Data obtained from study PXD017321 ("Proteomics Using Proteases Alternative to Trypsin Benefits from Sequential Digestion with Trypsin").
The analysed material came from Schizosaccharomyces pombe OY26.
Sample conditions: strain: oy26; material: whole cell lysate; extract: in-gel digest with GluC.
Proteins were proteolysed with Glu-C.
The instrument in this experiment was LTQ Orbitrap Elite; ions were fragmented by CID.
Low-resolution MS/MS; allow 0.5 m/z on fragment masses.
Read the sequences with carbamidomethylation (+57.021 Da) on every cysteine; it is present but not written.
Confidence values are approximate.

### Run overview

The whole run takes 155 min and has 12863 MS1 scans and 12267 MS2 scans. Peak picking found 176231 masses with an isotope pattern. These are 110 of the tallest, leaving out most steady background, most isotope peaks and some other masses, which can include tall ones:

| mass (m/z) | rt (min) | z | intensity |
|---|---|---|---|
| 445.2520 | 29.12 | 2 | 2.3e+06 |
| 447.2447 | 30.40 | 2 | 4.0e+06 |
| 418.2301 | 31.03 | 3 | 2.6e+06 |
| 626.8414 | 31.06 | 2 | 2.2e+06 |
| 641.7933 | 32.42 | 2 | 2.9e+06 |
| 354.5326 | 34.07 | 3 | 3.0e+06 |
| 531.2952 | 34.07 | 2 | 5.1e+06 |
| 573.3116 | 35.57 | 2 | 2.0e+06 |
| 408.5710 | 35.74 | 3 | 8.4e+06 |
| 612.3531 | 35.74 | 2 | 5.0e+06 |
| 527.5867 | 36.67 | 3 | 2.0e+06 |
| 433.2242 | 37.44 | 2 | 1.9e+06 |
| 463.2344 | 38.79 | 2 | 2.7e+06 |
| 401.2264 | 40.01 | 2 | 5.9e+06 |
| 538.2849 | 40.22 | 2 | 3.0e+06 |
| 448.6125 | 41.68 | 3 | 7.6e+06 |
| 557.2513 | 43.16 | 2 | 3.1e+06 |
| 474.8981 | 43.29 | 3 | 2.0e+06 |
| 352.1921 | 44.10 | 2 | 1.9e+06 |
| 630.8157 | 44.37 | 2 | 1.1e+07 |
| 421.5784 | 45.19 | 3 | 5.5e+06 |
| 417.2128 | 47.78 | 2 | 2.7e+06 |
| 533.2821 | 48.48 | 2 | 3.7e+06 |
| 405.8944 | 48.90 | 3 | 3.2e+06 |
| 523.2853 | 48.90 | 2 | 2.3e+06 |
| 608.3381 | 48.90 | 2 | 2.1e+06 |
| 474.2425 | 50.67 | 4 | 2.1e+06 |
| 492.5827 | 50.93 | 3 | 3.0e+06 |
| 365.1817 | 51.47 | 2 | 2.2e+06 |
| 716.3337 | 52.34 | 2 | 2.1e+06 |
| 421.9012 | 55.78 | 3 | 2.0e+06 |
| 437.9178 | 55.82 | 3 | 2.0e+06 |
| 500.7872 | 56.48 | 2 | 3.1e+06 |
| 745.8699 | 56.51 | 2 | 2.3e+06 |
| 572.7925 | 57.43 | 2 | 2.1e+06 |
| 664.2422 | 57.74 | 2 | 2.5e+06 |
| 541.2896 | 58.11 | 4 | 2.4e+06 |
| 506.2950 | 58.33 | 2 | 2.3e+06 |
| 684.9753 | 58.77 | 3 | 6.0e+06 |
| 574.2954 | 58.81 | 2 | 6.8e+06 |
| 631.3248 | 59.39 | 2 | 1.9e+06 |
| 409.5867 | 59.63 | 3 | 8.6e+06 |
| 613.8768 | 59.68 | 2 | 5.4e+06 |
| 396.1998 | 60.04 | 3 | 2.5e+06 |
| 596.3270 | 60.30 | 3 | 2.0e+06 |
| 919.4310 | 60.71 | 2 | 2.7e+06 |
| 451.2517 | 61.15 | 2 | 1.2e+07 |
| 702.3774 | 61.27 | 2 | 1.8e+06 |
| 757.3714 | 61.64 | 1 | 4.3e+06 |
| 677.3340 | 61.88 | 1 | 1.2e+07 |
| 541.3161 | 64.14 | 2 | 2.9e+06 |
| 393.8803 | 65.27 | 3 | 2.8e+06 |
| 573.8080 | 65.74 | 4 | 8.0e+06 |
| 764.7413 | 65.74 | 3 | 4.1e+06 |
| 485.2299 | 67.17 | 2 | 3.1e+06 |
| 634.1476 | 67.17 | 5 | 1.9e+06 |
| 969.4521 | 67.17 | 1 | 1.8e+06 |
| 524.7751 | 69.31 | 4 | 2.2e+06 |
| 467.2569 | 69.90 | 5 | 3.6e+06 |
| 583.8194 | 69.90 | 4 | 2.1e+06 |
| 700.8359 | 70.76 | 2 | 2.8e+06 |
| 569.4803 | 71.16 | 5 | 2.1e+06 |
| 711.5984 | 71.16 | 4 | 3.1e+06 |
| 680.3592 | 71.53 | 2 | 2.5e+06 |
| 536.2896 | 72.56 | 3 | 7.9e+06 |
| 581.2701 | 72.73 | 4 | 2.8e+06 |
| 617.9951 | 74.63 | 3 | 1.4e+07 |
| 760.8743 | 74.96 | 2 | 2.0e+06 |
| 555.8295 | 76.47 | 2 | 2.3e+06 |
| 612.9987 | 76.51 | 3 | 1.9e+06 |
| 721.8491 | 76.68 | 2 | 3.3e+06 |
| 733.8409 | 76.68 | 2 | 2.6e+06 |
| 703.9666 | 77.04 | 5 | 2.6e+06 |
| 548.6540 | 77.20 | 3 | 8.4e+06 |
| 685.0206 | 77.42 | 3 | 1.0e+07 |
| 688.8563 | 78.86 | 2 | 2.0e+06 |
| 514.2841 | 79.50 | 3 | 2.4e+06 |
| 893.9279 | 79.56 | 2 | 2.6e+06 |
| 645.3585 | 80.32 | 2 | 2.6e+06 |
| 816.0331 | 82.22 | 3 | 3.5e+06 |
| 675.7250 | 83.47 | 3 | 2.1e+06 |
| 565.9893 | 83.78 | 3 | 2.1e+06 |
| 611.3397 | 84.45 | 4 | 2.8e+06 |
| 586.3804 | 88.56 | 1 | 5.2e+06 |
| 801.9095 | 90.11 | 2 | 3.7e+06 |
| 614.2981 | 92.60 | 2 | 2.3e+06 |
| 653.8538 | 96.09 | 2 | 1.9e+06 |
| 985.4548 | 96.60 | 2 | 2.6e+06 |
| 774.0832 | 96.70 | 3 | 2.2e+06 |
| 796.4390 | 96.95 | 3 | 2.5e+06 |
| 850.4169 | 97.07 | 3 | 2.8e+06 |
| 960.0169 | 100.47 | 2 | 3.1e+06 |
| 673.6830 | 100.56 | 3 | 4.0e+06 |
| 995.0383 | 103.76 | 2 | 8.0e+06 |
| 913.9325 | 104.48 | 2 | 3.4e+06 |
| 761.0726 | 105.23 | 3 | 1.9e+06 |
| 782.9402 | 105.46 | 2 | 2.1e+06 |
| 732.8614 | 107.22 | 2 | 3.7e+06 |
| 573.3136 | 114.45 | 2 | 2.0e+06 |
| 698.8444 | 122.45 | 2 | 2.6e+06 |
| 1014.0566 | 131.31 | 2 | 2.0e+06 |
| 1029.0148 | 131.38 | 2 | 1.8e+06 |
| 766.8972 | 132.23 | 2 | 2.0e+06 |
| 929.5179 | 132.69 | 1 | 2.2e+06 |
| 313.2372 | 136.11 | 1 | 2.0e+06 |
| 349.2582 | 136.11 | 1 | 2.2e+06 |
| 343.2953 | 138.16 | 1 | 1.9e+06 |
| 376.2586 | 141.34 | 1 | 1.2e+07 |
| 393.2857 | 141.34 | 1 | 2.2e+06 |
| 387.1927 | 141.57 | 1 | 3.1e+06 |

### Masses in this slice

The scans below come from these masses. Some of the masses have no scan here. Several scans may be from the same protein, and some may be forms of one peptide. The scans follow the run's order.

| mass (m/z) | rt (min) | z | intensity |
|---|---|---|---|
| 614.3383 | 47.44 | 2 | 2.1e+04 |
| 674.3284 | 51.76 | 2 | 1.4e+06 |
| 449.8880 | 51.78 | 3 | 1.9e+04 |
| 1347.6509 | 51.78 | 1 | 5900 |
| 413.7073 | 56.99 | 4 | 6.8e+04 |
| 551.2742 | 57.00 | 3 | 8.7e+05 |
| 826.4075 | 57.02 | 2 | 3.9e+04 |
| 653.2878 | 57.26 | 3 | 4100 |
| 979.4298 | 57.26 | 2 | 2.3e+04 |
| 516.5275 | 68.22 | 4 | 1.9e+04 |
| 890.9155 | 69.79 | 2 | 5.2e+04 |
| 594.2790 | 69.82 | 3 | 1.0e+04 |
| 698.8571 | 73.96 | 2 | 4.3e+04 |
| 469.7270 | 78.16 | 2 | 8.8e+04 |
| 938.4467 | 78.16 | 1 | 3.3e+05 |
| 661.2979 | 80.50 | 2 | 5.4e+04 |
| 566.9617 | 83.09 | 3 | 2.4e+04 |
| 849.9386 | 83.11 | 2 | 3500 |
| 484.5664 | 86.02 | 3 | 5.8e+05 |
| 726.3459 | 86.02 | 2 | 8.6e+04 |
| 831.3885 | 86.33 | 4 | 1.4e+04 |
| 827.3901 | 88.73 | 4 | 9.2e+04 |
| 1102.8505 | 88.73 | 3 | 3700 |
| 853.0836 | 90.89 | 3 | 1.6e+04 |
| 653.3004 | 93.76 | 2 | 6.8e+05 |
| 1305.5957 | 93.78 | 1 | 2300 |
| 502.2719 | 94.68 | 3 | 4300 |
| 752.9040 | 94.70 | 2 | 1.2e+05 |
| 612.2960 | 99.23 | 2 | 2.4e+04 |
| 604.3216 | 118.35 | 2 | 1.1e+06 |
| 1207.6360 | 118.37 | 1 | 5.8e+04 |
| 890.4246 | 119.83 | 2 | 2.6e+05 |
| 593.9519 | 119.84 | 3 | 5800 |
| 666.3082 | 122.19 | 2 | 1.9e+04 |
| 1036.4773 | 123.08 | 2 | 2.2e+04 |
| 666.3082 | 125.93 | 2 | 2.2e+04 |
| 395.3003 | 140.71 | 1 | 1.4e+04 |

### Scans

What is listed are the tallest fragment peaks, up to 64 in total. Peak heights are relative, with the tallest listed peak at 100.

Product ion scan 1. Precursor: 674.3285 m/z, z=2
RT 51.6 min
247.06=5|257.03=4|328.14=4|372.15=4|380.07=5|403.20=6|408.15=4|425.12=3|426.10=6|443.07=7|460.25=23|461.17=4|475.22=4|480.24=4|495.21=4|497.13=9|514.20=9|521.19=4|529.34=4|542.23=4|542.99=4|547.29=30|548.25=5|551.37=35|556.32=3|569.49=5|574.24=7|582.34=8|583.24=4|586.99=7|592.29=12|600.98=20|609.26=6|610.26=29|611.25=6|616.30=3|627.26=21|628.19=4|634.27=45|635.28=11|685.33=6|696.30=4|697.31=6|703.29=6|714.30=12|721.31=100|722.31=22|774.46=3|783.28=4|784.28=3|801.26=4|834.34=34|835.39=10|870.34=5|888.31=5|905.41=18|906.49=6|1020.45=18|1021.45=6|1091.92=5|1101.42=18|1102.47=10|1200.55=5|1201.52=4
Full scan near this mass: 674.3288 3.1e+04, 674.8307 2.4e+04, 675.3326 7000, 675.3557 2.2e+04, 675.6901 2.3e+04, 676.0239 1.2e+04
Assignment: AANADALSSSGRVE
Estimated confidence: high
Not ruled out: -
Source protein: Acid phosphatase (pho1, P08091)
Fragment annotation: y2 = 247.06 | b3 = 257.03 | b4 = 328.14 | y3 = 403.20 | b5-H2O = 425.12 | b5-NH3 = 426.10 | b5 = 443.07 | y4 = 460.25 | y4 isotope = 461.17 | b6-NH3 = 497.13 | b6 = 514.20 | y5 = 547.29 | y5 isotope = 548.25 | b12^2 = 551.37 | b13^2 = 600.98 | b7-H2O = 609.26 | b7-NH3 = 610.26 | b7-NH3 isotope = 611.25 | y6-H2O = 616.30 | b7 = 627.26 | b7 isotope = 628.19 | y6 = 634.27 | y6 isotope = 635.28 | b8-H2O = 696.30 | b8-NH3 = 697.31 | y7-H2O = 703.29 | b8 = 714.30 | y7 = 721.31 | y7 isotope = 722.31 | b9-H2O = 783.28 | b9 = 801.26 | y8 = 834.34 | y8 isotope = 835.39 | b10-H2O = 870.34 | y9 = 905.41 | y9 isotope = 906.49 | y10 = 1020.45 | y10 isotope = 1021.45 | b12 = 1101.42 | b12 isotope = 1102.47 | b13 = 1200.55 | b13 isotope = 1201.52

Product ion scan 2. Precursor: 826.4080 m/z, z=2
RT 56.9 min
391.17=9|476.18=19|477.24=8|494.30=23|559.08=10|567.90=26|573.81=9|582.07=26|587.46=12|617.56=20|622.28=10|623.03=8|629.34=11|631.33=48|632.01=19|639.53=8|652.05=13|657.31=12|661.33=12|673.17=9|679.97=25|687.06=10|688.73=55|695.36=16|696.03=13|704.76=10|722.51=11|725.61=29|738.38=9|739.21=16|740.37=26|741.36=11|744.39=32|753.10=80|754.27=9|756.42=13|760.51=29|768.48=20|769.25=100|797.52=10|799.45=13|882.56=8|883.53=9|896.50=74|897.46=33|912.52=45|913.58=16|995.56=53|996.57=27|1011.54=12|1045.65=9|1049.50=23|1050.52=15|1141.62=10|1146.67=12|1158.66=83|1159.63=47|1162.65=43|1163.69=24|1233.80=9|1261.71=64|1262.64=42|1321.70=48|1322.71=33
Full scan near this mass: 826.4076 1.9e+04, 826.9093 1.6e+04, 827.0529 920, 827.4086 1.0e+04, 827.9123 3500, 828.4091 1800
Assignment: DSKYYVRHLVNEE
Estimated confidence: high
Not ruled out: -
Source protein: Acid phosphatase (pho1, P08091)
Fragment annotation: y3 = 391.17 | b4-H2O = 476.18 | b4 = 494.30 | a5 = 629.34 | b10^2 = 631.33 | b5 = 657.31 | y10^2 = 661.33 | y11^2 = 725.61 | b6-H2O = 738.38 | y6 = 740.37 | y6 isotope = 741.36 | b12^2 = 753.10 | b6 = 756.42 | y12^2 = 769.25 | y7 = 896.50 | y7 isotope = 897.46 | b7 = 912.52 | b7 isotope = 913.58 | y8 = 995.56 | y8 isotope = 996.57 | b8 = 1049.50 | b8 isotope = 1050.52 | y9-NH3 = 1141.62 | y9 = 1158.66 | y9 isotope = 1159.63 | b9 = 1162.65 | b9 isotope = 1163.69 | b10 = 1261.71 | b10 isotope = 1262.64 | y10 = 1321.70 | y10 isotope = 1322.71

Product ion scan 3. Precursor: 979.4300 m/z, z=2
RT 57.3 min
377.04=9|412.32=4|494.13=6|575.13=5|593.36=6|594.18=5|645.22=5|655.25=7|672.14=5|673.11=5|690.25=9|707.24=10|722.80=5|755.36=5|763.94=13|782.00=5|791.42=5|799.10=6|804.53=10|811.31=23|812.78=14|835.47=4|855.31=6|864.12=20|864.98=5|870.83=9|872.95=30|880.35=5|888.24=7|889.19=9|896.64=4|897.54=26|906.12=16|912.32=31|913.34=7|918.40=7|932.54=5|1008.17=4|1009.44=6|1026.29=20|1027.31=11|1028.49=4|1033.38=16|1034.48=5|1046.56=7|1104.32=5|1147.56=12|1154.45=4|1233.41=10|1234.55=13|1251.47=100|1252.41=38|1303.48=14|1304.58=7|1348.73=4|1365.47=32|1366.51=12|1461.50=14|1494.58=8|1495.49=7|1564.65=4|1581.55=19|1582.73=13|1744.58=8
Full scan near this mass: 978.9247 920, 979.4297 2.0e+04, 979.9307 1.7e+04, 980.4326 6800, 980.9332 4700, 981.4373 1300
Assignment: NVYSENPQNTRGTYDAE
Estimated confidence: high
Not ruled out: -
Source protein: Uncharacterized protein C622.14 (SPCC622.14, O94601)
Fragment annotation: b3 = 377.04 | b5-H2O = 575.13 | b5 = 593.36 | y6 = 655.25 | b6-NH3 = 690.25 | b6 = 707.24 | y14^2 = 791.42 | y7 = 811.31 | b14^2 = 812.78 | b15^2 = 870.83 | y15^2 = 872.95 | y8 = 912.32 | y8 isotope = 913.34 | y9-NH3 = 1009.44 | y9 = 1026.29 | y9 isotope = 1027.31 | b10 = 1147.56 | y10 = 1154.45 | y11-H2O = 1233.41 | y11 = 1251.47 | y11 isotope = 1252.41 | b11 = 1303.48 | b11 isotope = 1304.58 | y12 = 1365.47 | y12 isotope = 1366.51 | b13 = 1461.50 | y13 = 1494.58 | y13 isotope = 1495.49 | y14-NH3 = 1564.65 | y14 = 1581.55 | y14 isotope = 1582.73 | y15 = 1744.58

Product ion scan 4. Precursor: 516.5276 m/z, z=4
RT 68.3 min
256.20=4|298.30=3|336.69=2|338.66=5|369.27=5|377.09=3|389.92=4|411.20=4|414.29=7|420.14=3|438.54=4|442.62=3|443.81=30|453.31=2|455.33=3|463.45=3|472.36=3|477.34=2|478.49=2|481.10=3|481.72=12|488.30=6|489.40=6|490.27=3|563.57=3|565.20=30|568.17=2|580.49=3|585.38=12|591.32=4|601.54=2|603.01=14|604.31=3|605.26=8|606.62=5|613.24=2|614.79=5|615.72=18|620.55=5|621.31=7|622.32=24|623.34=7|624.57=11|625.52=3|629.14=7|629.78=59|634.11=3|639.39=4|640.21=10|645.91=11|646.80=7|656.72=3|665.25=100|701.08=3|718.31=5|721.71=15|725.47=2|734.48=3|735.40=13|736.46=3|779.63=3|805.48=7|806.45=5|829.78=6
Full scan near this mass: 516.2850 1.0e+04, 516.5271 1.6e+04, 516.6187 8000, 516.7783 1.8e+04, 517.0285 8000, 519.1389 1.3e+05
Assignment: KYNTDIAEDLRQKIRAE
Estimated confidence: high
Not ruled out: -
Source protein: Uncharacterized protein C622.14 (SPCC622.14, O94601)
Fragment annotation: y11^3 = 443.81 | y12^3 = 481.72 | y4 = 488.30 | y9^2 = 565.20 | b15^3 = 615.72 | b5 = 622.32 | b5 isotope = 623.34 | y10^2 = 629.78 | y16^3 = 645.91 | y11^2 = 665.25 | y12^2 = 721.71 | b6 = 735.40 | b6 isotope = 736.46

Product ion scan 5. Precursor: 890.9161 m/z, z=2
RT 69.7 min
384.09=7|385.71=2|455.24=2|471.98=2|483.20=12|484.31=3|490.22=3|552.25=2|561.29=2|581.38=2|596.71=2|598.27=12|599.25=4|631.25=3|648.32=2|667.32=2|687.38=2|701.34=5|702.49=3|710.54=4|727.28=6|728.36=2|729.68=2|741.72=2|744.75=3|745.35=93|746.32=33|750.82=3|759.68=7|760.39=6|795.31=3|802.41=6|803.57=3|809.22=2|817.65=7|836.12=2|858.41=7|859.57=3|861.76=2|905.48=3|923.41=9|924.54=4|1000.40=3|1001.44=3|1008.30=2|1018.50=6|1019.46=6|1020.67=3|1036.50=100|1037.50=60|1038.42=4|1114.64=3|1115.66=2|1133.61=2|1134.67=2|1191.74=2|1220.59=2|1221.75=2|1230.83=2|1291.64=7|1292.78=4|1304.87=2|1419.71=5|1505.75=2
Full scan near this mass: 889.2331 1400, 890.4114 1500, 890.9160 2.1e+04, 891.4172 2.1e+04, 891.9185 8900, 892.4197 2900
Assignment: FSTTDDKQIPSAQVDE
Estimated confidence: high
Not ruled out: -
Source protein: FACT complex subunit pob3 (pob3, O94529)
Fragment annotation: y4 = 490.22 | b5 = 552.25 | y5 = 561.29 | y6-NH3 = 631.25 | y6 = 648.32 | b6 = 667.32 | y7-H2O = 727.28 | y7 = 745.35 | y7 isotope = 746.32 | b7 = 795.31 | y8 = 858.41 | y8 isotope = 859.57 | b8-H2O = 905.48 | b8 = 923.41 | b8 isotope = 924.54 | b9-H2O = 1018.50 | b9 = 1036.50 | b9 isotope = 1037.50 | y10 = 1114.64 | b10 = 1133.61 | b10 isotope = 1134.67 | b11 = 1220.59 | b12 = 1291.64 | b12 isotope = 1292.78 | b13 = 1419.71

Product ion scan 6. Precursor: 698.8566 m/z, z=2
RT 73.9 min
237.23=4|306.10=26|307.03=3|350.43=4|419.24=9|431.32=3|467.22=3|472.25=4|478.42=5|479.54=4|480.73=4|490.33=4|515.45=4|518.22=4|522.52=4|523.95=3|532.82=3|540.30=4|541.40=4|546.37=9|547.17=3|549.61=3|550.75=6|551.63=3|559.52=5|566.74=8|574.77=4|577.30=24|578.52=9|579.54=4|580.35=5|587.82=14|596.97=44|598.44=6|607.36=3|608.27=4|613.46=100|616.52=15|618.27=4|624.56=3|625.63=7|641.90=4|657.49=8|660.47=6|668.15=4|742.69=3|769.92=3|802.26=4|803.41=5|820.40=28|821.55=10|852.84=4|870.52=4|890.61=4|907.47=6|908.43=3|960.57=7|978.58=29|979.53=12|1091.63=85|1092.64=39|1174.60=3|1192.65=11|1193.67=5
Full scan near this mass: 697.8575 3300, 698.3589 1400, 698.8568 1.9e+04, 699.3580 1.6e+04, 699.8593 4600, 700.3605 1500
Assignment: no peptide assigned

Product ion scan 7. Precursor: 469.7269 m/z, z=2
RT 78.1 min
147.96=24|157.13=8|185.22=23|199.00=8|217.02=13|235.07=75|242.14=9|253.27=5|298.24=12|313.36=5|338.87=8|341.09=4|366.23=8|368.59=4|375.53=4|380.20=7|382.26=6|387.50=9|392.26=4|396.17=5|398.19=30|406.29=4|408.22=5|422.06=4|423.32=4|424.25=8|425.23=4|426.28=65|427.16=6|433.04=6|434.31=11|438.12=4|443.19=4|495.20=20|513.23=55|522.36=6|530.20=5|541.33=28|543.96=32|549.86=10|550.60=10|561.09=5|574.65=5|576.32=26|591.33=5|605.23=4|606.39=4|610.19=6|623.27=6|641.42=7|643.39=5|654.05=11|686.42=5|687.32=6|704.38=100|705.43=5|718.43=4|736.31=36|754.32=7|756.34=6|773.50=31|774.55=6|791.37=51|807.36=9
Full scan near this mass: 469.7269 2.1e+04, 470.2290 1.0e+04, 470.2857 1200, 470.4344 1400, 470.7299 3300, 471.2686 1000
Assignment: IALQDYSE
Estimated confidence: high
Not ruled out: -
Source protein: Acid phosphatase (pho1, P08091)
Fragment annotation: y1 = 147.96 | a2 = 157.13 | b2 = 185.22 | y2-H2O = 217.02 | y2 = 235.07 | b3 = 298.24 | y3-H2O = 380.20 | y3 = 398.19 | b4-H2O = 408.22 | b4 = 426.28 | b4 isotope = 427.16 | y4-H2O = 495.20 | y4 = 513.23 | b5 = 541.33 | y5-H2O = 623.27 | b6-H2O = 686.42 | b6-NH3 = 687.32 | b6 = 704.38 | b6 isotope = 705.43 | y6 = 754.32 | b7-H2O = 773.50 | b7-H2O isotope = 774.55 | b7 = 791.37 | y7-H2O = 807.36

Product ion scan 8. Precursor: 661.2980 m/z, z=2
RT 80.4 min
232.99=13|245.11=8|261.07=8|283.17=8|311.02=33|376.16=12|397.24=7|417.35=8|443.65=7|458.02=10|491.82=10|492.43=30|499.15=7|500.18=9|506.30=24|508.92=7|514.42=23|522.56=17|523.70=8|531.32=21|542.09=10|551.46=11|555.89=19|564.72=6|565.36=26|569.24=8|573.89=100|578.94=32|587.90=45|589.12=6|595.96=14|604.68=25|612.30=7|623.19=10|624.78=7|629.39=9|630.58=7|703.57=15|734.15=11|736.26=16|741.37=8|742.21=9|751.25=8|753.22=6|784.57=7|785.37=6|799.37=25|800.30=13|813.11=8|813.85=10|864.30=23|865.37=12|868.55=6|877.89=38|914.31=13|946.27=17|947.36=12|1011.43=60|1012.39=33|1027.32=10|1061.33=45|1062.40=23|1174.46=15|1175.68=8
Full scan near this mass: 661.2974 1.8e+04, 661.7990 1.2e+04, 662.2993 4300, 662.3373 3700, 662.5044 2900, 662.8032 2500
Assignment: LFDM(ox)GRQFYE
Estimated confidence: high
Not ruled out: -
Source protein: Acid phosphatase (pho1, P08091)
Fragment annotation: a2 = 232.99 | b2 = 261.07 | y2 = 311.02 | b3 = 376.16 | y3 = 458.02 | b8^2 = 506.30 | y8^2 = 531.32 | y4-NH3 = 569.24 | b9^2 = 587.90 | y9^2 = 604.68 | b6 = 736.26 | y5 = 742.21 | y6 = 799.37 | y6 isotope = 800.30 | b7 = 864.30 | b7 isotope = 865.37 | y7 = 946.27 | y7 isotope = 947.36 | b8 = 1011.43 | b8 isotope = 1012.39 | y8 = 1061.33 | y8 isotope = 1062.40 | b9 = 1174.46

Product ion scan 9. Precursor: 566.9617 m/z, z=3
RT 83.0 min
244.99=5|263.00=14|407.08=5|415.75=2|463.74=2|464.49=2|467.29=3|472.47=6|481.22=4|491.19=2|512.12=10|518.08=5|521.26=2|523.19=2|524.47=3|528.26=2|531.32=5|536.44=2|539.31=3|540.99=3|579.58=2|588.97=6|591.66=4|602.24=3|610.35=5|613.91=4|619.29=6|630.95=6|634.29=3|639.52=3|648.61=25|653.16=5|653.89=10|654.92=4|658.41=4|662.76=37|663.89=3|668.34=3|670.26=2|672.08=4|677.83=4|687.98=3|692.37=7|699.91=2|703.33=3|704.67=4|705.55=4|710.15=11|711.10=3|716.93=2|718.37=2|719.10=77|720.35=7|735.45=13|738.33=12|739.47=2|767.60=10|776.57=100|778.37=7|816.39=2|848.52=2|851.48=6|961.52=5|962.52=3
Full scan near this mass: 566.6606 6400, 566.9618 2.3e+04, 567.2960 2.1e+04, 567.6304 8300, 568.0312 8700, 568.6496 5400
Assignment: GAKQSFTQLKSFLDE
Estimated confidence: high
Not ruled out: -
Source protein: Uncharacterized protein C622.14 (SPCC622.14, O94601)
Fragment annotation: y2 = 263.00 | y4 = 523.19 | b6-NH3 = 602.24 | y5 = 610.35 | b6 = 619.29 | b12^2 = 662.76 | b13-H2O^2 = 710.15 | b13^2 = 719.10 | y6 = 738.33 | y6 isotope = 739.47 | b14-H2O^2 = 767.60 | b14^2 = 776.57 | b8 = 848.52 | y7 = 851.48 | b9 = 961.52

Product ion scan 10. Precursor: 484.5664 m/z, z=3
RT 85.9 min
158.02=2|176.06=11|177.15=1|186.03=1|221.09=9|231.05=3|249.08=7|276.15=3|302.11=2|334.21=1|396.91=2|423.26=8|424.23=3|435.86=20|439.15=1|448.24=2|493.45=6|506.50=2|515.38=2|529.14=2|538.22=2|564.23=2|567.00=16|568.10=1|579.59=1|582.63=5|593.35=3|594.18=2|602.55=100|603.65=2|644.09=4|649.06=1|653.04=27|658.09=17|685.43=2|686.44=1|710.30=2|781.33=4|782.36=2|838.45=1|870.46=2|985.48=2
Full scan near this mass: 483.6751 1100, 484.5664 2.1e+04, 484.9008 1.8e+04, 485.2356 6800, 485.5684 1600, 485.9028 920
Assignment: FTAFDGKFDFKE
Estimated confidence: high
Not ruled out: -
Source protein: Acid phosphatase (pho1, P08091)
Fragment annotation: a2 = 221.09 | b2-H2O = 231.05 | b2 = 249.08 | y2 = 276.15 | b3-H2O = 302.11 | y3 = 423.26 | y3 isotope = 424.23 | y8^2 = 493.45 | b5-H2O = 564.23 | y9^2 = 567.00 | y10-H2O^2 = 593.35 | y10^2 = 602.55 | y11^2 or b11^2 = 653.04 | y5 = 685.43 | y5 isotope = 686.44 | y7 = 870.46 | y8 = 985.48

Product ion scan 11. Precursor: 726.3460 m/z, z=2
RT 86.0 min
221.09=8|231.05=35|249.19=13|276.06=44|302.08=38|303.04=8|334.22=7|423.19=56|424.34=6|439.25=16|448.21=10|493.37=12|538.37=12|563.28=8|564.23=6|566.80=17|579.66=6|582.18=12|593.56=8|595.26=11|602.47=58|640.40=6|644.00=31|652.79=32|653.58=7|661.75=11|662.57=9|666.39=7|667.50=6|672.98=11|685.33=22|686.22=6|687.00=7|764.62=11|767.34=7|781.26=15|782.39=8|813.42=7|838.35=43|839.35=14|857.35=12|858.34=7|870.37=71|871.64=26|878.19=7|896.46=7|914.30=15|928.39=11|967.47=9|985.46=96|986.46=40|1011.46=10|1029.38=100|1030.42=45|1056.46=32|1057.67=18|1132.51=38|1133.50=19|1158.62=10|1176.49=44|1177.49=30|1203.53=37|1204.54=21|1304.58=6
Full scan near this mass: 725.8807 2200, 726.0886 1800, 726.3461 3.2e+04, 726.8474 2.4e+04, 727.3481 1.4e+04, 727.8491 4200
The same neutral mass as scan 10, in a different charge state and at about the same time. Shared peaks include that scan's y2, y3, y5, y7, y8, y8^2, y9^2 and y10^2.
Assignment: FTAFDGKFDFKE
Estimated confidence: high
Not ruled out: -
Source protein: Acid phosphatase (pho1, P08091)
Fragment annotation: a2 = 221.09 | b2-H2O = 231.05 | b2 = 249.19 | y2 = 276.06 | b3-H2O = 302.08 | y3 = 423.19 | y3 isotope = 424.34 | a4 = 439.25 | y8^2 = 493.37 | y4 = 538.37 | y9^2 = 566.80 | b5 = 582.18 | y10^2 = 602.47 | y11^2 or b11^2 = 652.79 | y5 = 685.33 | y5 isotope = 686.22 | b7 = 767.34 | y6 = 813.42 | y7 = 870.37 | b8-H2O = 896.46 | b8 = 914.30 | y8-H2O = 967.47 | y8 = 985.46 | y8 isotope = 986.46 | b9-H2O = 1011.46 | b9 = 1029.38 | b9 isotope = 1030.42 | y9 = 1132.51 | y9 isotope = 1133.50 | b10 = 1176.49 | b10 isotope = 1177.49 | y10 = 1203.53 | y10 isotope = 1204.54

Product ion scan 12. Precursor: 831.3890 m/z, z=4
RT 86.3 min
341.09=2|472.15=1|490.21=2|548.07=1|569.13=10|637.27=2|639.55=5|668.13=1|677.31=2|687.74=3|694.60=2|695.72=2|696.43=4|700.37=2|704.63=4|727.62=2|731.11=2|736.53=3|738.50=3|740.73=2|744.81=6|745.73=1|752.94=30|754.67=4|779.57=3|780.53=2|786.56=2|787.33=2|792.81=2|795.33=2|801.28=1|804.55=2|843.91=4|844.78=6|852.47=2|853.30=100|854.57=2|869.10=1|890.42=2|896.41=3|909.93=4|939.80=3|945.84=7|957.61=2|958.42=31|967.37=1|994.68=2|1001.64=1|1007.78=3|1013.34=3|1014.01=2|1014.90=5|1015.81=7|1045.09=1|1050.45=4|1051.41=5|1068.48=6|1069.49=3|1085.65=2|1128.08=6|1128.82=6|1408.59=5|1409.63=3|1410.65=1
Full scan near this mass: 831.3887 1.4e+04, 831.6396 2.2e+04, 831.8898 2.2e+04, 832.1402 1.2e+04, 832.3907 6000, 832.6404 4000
Assignment: TALGFFTDNTPENPLPTSYQVHSHSM(ox)KASE
Estimated confidence: fairly high
Not ruled out: -
Source protein: Acid phosphatase (pho1, P08091)
Fragment annotation: y15^3 = 569.13 | b7 = 738.50 | b8 or y15^2 = 853.30 | y17^2 = 958.42 | y18^2 = 1014.90 | b10-H2O = 1050.45 | b10-NH3 = 1051.41 | b10 = 1068.48 | b10 isotope = 1069.49 | y20^2 = 1128.08 | b13 = 1408.59 | b13 isotope = 1409.63

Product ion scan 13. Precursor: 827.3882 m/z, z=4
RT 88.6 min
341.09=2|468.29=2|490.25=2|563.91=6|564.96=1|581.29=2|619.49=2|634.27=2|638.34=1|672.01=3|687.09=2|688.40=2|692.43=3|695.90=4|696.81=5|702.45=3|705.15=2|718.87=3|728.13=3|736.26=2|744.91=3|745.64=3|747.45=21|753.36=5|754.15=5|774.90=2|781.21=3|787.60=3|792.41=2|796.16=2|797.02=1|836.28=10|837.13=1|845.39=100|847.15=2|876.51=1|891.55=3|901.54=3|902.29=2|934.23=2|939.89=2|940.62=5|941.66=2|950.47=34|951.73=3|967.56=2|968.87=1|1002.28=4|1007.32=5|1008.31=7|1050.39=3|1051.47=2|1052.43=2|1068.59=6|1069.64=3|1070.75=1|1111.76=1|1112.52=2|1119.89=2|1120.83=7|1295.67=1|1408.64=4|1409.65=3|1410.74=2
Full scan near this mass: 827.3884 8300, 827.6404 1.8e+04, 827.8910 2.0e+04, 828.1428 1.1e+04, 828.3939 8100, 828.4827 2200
Against scan 12, this peptide measures about 16.00 Da lighter. Recurring here: that scan's b10 and b13. Moved by the same mass, divided by the ion's charge: scan 12's y18^2 to 1007.32.
Assignment: TALGFFTDNTPENPLPTSYQVHSHSMKASE
Estimated confidence: fairly high
Not ruled out: -
Source protein: Acid phosphatase (pho1, P08091)
Fragment annotation: y12^2 = 702.45 | y20^3 = 747.45 | y16^2 = 901.54 | b9 = 967.56 | y18^2 = 1007.32 | b10-H2O = 1050.39 | b10 = 1068.59 | b10 isotope = 1069.64 | b13 = 1408.64 | b13 isotope = 1409.65

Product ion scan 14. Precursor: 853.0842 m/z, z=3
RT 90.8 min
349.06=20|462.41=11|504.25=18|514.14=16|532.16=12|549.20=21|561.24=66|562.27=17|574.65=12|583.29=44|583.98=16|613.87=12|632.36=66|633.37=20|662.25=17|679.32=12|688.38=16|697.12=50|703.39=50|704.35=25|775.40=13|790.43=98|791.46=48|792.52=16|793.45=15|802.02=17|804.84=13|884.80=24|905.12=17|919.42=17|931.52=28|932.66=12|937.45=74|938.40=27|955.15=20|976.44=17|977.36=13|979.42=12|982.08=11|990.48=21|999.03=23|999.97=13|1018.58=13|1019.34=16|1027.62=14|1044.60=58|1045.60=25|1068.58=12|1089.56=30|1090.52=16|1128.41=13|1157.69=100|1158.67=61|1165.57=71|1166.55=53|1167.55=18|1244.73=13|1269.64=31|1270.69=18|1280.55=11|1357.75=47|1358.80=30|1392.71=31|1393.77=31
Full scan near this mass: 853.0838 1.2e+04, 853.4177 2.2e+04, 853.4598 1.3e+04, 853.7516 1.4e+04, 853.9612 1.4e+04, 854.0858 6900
Assignment: VGGNSNAKTFLSTDPMFSAAGSIRE
Estimated confidence: high
Not ruled out: -
Source protein: Uncharacterized protein C622.14 (SPCC622.14, O94601)
Fragment annotation: y4 = 504.25 | y5 = 561.24 | y5 isotope = 562.27 | b7-NH3 or y11^2 = 583.29 | y6 = 632.36 | y6 isotope = 633.37 | b14^2 = 697.12 | y7 = 703.39 | y7 isotope = 704.35 | y8 = 790.43 | b16-H2O^2 = 802.02 | y9 = 937.45 | y9 isotope = 938.40 | b10 = 976.44 | b10 isotope = 977.36 | y18^2 = 979.42 | b20^2 = 999.03 | b21-H2O^2 = 1018.58 | b21^2 = 1027.62 | y10 = 1068.58 | b11 = 1089.56 | b11 isotope = 1090.52 | y11 = 1165.57 | y11 isotope = 1166.55 | y12 = 1280.55 | b14 = 1392.71 | b14 isotope = 1393.77

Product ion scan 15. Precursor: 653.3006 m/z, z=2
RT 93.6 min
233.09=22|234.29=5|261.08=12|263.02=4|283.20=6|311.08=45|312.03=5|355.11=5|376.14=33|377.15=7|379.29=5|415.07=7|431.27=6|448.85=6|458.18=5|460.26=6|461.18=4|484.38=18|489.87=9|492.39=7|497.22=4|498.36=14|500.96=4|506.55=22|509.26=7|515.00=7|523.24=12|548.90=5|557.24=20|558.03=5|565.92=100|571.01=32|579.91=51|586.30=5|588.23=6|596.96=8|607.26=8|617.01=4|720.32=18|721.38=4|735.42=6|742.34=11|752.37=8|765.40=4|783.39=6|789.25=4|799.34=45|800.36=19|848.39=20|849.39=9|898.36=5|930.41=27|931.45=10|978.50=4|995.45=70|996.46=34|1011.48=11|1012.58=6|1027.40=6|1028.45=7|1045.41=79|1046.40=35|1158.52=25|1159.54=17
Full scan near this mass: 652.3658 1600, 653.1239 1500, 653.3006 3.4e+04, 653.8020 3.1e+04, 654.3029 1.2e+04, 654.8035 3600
Relative to scan 8, the neutral mass is about 15.99 Da lighter. Recurring here: that scan's b2, b3, y2, y3, y5 and y6. Shifted by that mass, divided by the ion's charge: that scan's b6 to 720.32, b7 to 848.39, b8 to 995.45, b8^2 to 498.36, b9 to 1158.52.
Assignment: LFDMGRQFYE
Estimated confidence: high
Not ruled out: -
Source protein: Acid phosphatase (pho1, P08091)
Fragment annotation: a2 = 233.09 | b2 = 261.08 | y2 = 311.08 | b3 = 376.14 | b3 isotope = 377.15 | y3 = 458.18 | b8^2 = 498.36 | y8^2 = 523.24 | b9^2 = 579.91 | y4 = 586.30 | b6 = 720.32 | b6 isotope = 721.38 | y5 = 742.34 | y6 = 799.34 | y6 isotope = 800.36 | b7 = 848.39 | b7 isotope = 849.39 | y7 = 930.41 | y7 isotope = 931.45 | b8-NH3 = 978.50 | b8 = 995.45 | b8 isotope = 996.46 | y8-H2O = 1027.40 | y8-NH3 = 1028.45 | y8 = 1045.41 | y8 isotope = 1046.40 | b9 = 1158.52 | b9 isotope = 1159.54

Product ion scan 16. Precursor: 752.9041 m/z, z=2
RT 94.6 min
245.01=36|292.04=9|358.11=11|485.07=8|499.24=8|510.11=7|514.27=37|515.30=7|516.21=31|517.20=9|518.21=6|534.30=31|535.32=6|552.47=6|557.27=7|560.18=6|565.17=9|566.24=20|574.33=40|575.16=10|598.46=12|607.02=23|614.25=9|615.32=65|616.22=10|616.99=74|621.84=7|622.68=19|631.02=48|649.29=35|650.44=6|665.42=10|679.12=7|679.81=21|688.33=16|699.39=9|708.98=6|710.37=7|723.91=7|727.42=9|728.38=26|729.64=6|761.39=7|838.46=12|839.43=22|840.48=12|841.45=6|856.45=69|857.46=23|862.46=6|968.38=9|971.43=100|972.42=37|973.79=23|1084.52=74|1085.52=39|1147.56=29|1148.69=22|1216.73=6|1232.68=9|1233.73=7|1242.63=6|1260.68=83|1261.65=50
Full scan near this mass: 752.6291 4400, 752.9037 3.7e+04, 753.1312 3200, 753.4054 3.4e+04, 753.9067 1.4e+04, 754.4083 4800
Assignment: (ac)-SYKLDQLTRLPE
Estimated confidence: high
Not ruled out: -
Source protein: Uncharacterized protein C622.14 (SPCC622.14, O94601)
Fragment annotation: y2 = 245.01 | y3 = 358.11 | y4 = 514.27 | y4 isotope = 515.30 | b4-H2O = 516.21 | b4 = 534.30 | b4 isotope = 535.32 | b9^2 = 574.33 | y10^2 = 607.02 | y5 = 615.32 | y5 isotope = 616.22 | b10^2 = 631.02 | b5 = 649.29 | b5 isotope = 650.44 | y11^2 = 688.33 | y6-H2O = 710.37 | y6 = 728.38 | y7-H2O = 838.46 | y7-NH3 = 839.43 | y7-NH3 isotope = 840.48 | y7 = 856.45 | y7 isotope = 857.46 | a7 = 862.46 | y8 = 971.43 | y8 isotope = 972.42 | y9 = 1084.52 | y9 isotope = 1085.52 | b9 = 1147.56 | b9 isotope = 1148.69 | a10 = 1232.68 | b10-H2O = 1242.63 | b10 = 1260.68 | b10 isotope = 1261.65

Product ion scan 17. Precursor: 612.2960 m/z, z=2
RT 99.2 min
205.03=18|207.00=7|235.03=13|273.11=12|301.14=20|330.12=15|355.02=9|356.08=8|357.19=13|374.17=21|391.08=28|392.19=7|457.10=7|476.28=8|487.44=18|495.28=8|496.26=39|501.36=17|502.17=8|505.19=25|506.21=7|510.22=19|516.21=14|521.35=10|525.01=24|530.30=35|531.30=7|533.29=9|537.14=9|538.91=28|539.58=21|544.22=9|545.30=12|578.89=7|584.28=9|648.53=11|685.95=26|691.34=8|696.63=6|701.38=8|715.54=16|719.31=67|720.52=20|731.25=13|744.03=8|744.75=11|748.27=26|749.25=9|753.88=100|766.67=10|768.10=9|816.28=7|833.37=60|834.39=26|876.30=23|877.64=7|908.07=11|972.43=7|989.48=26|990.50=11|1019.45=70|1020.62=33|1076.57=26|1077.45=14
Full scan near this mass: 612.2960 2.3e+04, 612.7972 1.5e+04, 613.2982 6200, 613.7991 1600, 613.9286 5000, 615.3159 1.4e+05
Assignment: FSIKGWNWGE
Estimated confidence: high
Not ruled out: -
Source protein: FACT complex subunit pob3 (pob3, O94529)
Fragment annotation: y2 = 205.03 | a2 = 207.00 | b2 = 235.03 | b3-H2O = 330.12 | y3 = 391.08 | y3 isotope = 392.19 | b4 = 476.28 | y8^2 = 495.28 | y4 = 505.19 | y4 isotope = 506.21 | b8^2 = 510.22 | b5-NH3 = 516.21 | b5 = 533.29 | y9^2 or b9^2 = 538.91 | b6-H2O = 701.38 | b6 = 719.31 | y6-NH3 = 731.25 | y6 = 748.27 | y6 isotope = 749.25 | b7-NH3 = 816.28 | b7 = 833.37 | b7 isotope = 834.39 | y7 = 876.30 | y8-NH3 = 972.43 | y8 = 989.48 | y8 isotope = 990.50 | b8 = 1019.45 | b8 isotope = 1020.62 | b9 or y9 = 1076.57

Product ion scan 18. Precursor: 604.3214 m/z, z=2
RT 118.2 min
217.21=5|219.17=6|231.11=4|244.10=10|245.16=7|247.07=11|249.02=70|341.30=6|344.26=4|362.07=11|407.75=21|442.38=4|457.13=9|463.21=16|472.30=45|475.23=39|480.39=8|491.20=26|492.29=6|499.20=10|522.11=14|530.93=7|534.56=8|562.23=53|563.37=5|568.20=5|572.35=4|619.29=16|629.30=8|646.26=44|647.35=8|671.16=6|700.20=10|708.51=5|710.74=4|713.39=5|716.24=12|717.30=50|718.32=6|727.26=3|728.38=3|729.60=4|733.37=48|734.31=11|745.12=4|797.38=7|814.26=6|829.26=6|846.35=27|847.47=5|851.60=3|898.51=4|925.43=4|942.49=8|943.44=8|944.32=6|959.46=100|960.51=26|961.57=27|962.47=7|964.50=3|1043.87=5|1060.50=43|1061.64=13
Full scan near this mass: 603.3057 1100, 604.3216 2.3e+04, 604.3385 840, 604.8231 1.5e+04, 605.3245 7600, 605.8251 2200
Assignment: FVPFAGNLITE
Estimated confidence: high
Not ruled out: -
Source protein: Acid phosphatase (pho1, P08091) (or a close relative)
Fragment annotation: a2 = 219.17 | y2-H2O = 231.11 | b2 = 247.07 | y2 = 249.02 | y3 = 362.07 | y4-H2O = 457.13 | a4 = 463.21 | y4 = 475.23 | b4 = 491.20 | b4 isotope = 492.29 | b5 = 562.23 | b5 isotope = 563.37 | b6 = 619.29 | y6-NH3 = 629.30 | y6 = 646.26 | y6 isotope = 647.35 | y7-NH3 = 700.20 | b7-NH3 = 716.24 | y7 = 717.30 | y7 isotope = 718.32 | b7 = 733.37 | b7 isotope = 734.31 | b8-NH3 = 829.26 | b8 = 846.35 | b8 isotope = 847.47 | b9-NH3 = 942.49 | b9 = 959.46 | b9 isotope = 960.51 | y9 = 961.57 | y9 isotope = 962.47 | y10 = 1060.50 | y10 isotope = 1061.64

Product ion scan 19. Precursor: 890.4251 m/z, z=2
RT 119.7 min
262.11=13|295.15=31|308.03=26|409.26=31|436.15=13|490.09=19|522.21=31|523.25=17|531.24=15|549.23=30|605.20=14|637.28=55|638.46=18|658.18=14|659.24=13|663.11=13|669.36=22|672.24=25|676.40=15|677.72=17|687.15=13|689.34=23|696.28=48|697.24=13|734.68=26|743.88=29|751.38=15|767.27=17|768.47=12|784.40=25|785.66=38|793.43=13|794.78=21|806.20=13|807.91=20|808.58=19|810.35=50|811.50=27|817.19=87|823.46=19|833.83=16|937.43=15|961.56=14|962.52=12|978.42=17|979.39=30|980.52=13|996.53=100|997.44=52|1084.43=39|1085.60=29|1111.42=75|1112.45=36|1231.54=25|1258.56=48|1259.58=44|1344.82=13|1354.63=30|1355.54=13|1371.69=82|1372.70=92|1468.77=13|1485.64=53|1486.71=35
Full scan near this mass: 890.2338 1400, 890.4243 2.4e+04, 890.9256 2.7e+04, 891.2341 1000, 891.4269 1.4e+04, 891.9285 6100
Assignment: FCKLFNSVDFLNFE
Estimated confidence: high
Not ruled out: -
Source protein: Acid phosphatase (pho1, P08091)
Fragment annotation: y2 = 295.15 | b2 = 308.03 | y3 = 409.26 | b3 = 436.15 | y4 = 522.21 | b4-H2O = 531.24 | b4 = 549.23 | y5 = 669.36 | b5 = 696.28 | b5 isotope = 697.24 | y6-NH3 = 767.27 | y6 = 784.40 | b6-NH3 = 793.43 | b6 = 810.35 | b6 isotope = 811.50 | y13^2 or b13^2 = 817.19 | b8-H2O = 978.42 | b8-NH3 = 979.39 | b8-NH3 isotope = 980.52 | b8 = 996.53 | b8 isotope = 997.44 | y9 = 1084.43 | y9 isotope = 1085.60 | b9 = 1111.42 | b9 isotope = 1112.45 | y10 = 1231.54 | b10 = 1258.56 | b10 isotope = 1259.58 | b11-NH3 = 1354.63 | b11-NH3 isotope = 1355.54 | b11 = 1371.69 | b12 = 1485.64 | b12 isotope = 1486.71

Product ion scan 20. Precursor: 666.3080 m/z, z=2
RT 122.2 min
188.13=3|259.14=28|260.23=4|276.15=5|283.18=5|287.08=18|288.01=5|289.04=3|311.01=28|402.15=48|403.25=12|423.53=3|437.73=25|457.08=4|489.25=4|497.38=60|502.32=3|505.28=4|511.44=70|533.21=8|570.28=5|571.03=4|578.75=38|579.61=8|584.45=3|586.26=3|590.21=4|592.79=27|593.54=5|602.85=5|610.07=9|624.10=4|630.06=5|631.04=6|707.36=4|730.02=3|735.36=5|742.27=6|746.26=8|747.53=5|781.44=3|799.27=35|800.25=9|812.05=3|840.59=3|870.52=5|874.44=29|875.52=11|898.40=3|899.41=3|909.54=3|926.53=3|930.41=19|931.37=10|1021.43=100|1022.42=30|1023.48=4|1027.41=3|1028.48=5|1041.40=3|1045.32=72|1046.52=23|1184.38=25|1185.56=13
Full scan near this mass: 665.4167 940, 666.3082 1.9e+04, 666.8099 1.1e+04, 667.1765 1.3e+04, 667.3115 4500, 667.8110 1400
Compared with scan 15, this peptide measures about 26.01 Da heavier. The peaks in common include scan 15's y2, y4, y5, y6, y7 and y8. Moved by the same mass: that scan's b2 to 287.08, b3 to 402.15, b6 to 746.26, b7 to 874.44, b8 to 1021.43.
Assignment: (+26)-LFDMGRQFYE
Estimated confidence: medium
Not ruled out: -
Source protein: Acid phosphatase (pho1, P08091), if the peptide is right
Fragment annotation: a2 = 259.14 | b2 = 287.08 | y2 = 311.01 | b3 = 402.15 | b3 isotope = 403.25 | b7^2 = 437.73 | a4 = 505.28 | b8^2 = 511.44 | b4 = 533.21 | y4 = 586.26 | b5 = 590.21 | b9^2 = 592.79 | y5 = 742.27 | b6 = 746.26 | y6 = 799.27 | y6 isotope = 800.25 | b7 = 874.44 | b7 isotope = 875.52 | y7 = 930.41 | y7 isotope = 931.37 | b8 = 1021.43 | b8 isotope = 1022.42 | y8-H2O = 1027.41 | y8 = 1045.32 | y8 isotope = 1046.52 | b9 = 1184.38 | b9 isotope = 1185.56

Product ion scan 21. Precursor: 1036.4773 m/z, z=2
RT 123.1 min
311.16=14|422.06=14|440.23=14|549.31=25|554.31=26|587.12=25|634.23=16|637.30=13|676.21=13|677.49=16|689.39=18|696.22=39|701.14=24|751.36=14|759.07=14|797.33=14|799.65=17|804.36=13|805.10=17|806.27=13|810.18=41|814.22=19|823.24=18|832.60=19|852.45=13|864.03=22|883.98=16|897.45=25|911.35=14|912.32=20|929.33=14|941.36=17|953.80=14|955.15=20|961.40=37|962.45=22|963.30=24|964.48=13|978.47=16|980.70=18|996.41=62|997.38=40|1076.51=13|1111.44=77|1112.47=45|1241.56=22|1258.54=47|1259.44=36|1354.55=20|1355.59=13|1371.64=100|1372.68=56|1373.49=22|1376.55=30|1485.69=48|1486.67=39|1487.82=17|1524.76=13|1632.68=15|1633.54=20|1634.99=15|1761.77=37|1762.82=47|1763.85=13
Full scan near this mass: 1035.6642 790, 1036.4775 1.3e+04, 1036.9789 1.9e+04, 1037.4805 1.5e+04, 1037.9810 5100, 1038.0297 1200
Relative to scan 19, the neutral mass is about 292.10 Da heavier. Shared peaks include that scan's b4, b5, b6, b8, b9, b10, b11 and b12. Moved by the same mass: scan 19's y2 to 587.12 (y4 here), y3 to 701.14 (y5 here), y4 to 814.22 (y6 here), y5 to 961.40 (y7 here), y6 to 1076.51 (y8 here).
Assignment: FCKLFNSVDFLNFEYE
Estimated confidence: high
Not ruled out: -
Source protein: Acid phosphatase (pho1, P08091)
Fragment annotation: y2 = 311.16 | y3-H2O = 422.06 | y3 = 440.23 | b4 = 549.31 | y4 = 587.12 | b5 = 696.22 | y5 = 701.14 | y6-NH3 = 797.33 | b6 = 810.18 | y6 = 814.22 | b7 = 897.45 | y7 = 961.40 | y7 isotope = 962.45 | b8-H2O = 978.47 | b8 = 996.41 | b8 isotope = 997.38 | y8 = 1076.51 | b9 = 1111.44 | b9 isotope = 1112.47 | b10-NH3 = 1241.56 | b10 = 1258.54 | b10 isotope = 1259.44 | b11-NH3 = 1354.55 | b11-NH3 isotope = 1355.59 | b11 = 1371.64 | b11 isotope = 1372.68 | y11 = 1376.55 | b12 = 1485.69 | b12 isotope = 1486.67 | b13 = 1632.68 | b14 = 1761.77 | b14 isotope = 1762.82

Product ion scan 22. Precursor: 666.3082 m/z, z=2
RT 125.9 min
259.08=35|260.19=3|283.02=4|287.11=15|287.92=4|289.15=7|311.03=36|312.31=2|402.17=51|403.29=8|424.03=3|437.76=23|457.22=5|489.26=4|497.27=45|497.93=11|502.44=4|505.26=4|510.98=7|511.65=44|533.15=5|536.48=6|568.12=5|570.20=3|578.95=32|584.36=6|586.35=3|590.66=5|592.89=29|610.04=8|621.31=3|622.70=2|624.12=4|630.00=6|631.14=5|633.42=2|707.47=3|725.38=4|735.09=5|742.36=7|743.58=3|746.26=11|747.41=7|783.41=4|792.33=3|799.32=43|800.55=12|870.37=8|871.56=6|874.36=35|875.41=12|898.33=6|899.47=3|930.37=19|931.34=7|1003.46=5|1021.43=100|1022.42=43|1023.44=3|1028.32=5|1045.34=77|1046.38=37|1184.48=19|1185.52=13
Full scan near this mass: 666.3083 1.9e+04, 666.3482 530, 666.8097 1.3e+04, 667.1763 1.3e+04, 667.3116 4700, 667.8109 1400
Compared with scan 15, this peptide measures about 26.02 Da heavier. Shared peaks include scan 15's y2, y5, y6, y7 and y8. Moved by the same mass: scan 15's b2 to 287.11, b3 to 402.17, b6 to 746.26, b7 to 874.36, b8 to 1021.43.
Assignment: (+26)-LFDMGRQFYE
Estimated confidence: fairly high
Not ruled out: -
Source protein: Acid phosphatase (pho1, P08091)
Fragment annotation: a2 = 259.08 | b2 = 287.11 | y2 = 311.03 | b3 = 402.17 | b3 isotope = 403.29 | b7^2 = 437.76 | a4 = 505.26 | b8^2 = 511.65 | b4 = 533.15 | y4-H2O = 568.12 | b9^2 = 592.89 | y5 = 742.36 | b6 = 746.26 | b6 isotope = 747.41 | y6 = 799.32 | b7 = 874.36 | b7 isotope = 875.41 | y7 = 930.37 | y7 isotope = 931.34 | b8-H2O = 1003.46 | b8 = 1021.43 | b8 isotope = 1022.42 | y8-NH3 = 1028.32 | y8 = 1045.34 | y8 isotope = 1046.38 | b9 = 1184.48 | b9 isotope = 1185.52

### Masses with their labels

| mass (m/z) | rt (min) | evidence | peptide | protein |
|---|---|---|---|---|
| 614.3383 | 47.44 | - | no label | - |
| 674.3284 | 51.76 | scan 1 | AANADALSSSGRVE | pho1 |
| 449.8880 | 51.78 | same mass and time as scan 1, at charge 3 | AANADALSSSGRVE | pho1 |
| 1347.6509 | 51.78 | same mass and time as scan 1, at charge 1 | AANADALSSSGRVE | pho1 |
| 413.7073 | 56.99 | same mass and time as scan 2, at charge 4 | DSKYYVRHLVNEE | pho1 |
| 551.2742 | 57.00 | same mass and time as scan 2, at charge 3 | DSKYYVRHLVNEE | pho1 |
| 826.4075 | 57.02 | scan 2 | DSKYYVRHLVNEE | pho1 |
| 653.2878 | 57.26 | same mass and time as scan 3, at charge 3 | NVYSENPQNTRGTYDAE | SPCC622.14 |
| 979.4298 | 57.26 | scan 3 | NVYSENPQNTRGTYDAE | SPCC622.14 |
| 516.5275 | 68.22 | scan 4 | KYNTDIAEDLRQKIRAE | SPCC622.14 |
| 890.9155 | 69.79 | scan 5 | FSTTDDKQIPSAQVDE | pob3 |
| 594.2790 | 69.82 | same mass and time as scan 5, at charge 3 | FSTTDDKQIPSAQVDE | pob3 |
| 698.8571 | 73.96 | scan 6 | no label | - |
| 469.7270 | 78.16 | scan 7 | IALQDYSE | pho1 |
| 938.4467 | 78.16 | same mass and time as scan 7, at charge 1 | IALQDYSE | pho1 |
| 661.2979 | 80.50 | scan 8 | LFDM(ox)GRQFYE | pho1 |
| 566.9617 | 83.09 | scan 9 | GAKQSFTQLKSFLDE | SPCC622.14 |
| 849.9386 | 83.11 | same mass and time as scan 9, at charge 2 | GAKQSFTQLKSFLDE | SPCC622.14 |
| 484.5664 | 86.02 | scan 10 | FTAFDGKFDFKE | pho1 |
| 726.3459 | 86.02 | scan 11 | FTAFDGKFDFKE | pho1 |
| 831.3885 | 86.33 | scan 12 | TALGFFTDNTPENPLPTSYQVHSHSM(ox)KASE | pho1 |
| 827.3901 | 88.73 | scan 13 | TALGFFTDNTPENPLPTSYQVHSHSMKASE | pho1 |
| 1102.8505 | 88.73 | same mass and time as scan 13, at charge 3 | TALGFFTDNTPENPLPTSYQVHSHSMKASE | pho1 |
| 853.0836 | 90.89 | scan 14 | VGGNSNAKTFLSTDPMFSAAGSIRE | SPCC622.14 |
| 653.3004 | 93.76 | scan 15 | LFDMGRQFYE | pho1 |
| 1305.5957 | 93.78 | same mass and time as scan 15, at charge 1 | LFDMGRQFYE | pho1 |
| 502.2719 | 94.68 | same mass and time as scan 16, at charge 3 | (ac)-SYKLDQLTRLPE | SPCC622.14 |
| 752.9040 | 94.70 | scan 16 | (ac)-SYKLDQLTRLPE | SPCC622.14 |
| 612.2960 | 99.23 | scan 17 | FSIKGWNWGE | pob3 |
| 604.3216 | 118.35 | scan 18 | FVPFAGNLITE | pho1 (or a close relative) |
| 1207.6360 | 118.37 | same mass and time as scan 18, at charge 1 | FVPFAGNLITE | pho1 (or a close relative) |
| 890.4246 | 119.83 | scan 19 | FCKLFNSVDFLNFE | pho1 |
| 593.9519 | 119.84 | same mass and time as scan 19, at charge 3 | FCKLFNSVDFLNFE | pho1 |
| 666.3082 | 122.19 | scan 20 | (+26)-LFDMGRQFYE (uncertain) | pho1, if the peptide is right |
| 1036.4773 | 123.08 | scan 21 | FCKLFNSVDFLNFEYE | pho1 |
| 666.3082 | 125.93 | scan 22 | (+26)-LFDMGRQFYE | pho1 |
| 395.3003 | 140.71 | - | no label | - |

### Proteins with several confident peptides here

- Scans 1, 2, 7, 8, 10, 11, 12, 13, 15, 18, 19, 21 and 22: 9 peptides of Acid phosphatase (pho1, P08091). These scans cover residues 23-34, 121-144, 260-283, 339-379 and 385-397 of its 453 residues. 1 of the peptides could also come from a close relative. Scan 20 may belong here too.
- Scans 3, 4, 9, 14 and 16: 5 peptides of Uncharacterized protein C622.14 (SPCC622.14, O94601). These scans cover residues 2-13, 72-113 and 264-295 of its 321 residues.
- Scans 5 and 17: 2 peptides of FACT complex subunit pob3 (pob3, O94529). These scans cover residues 101-110 and 150-165 of its 512 residues.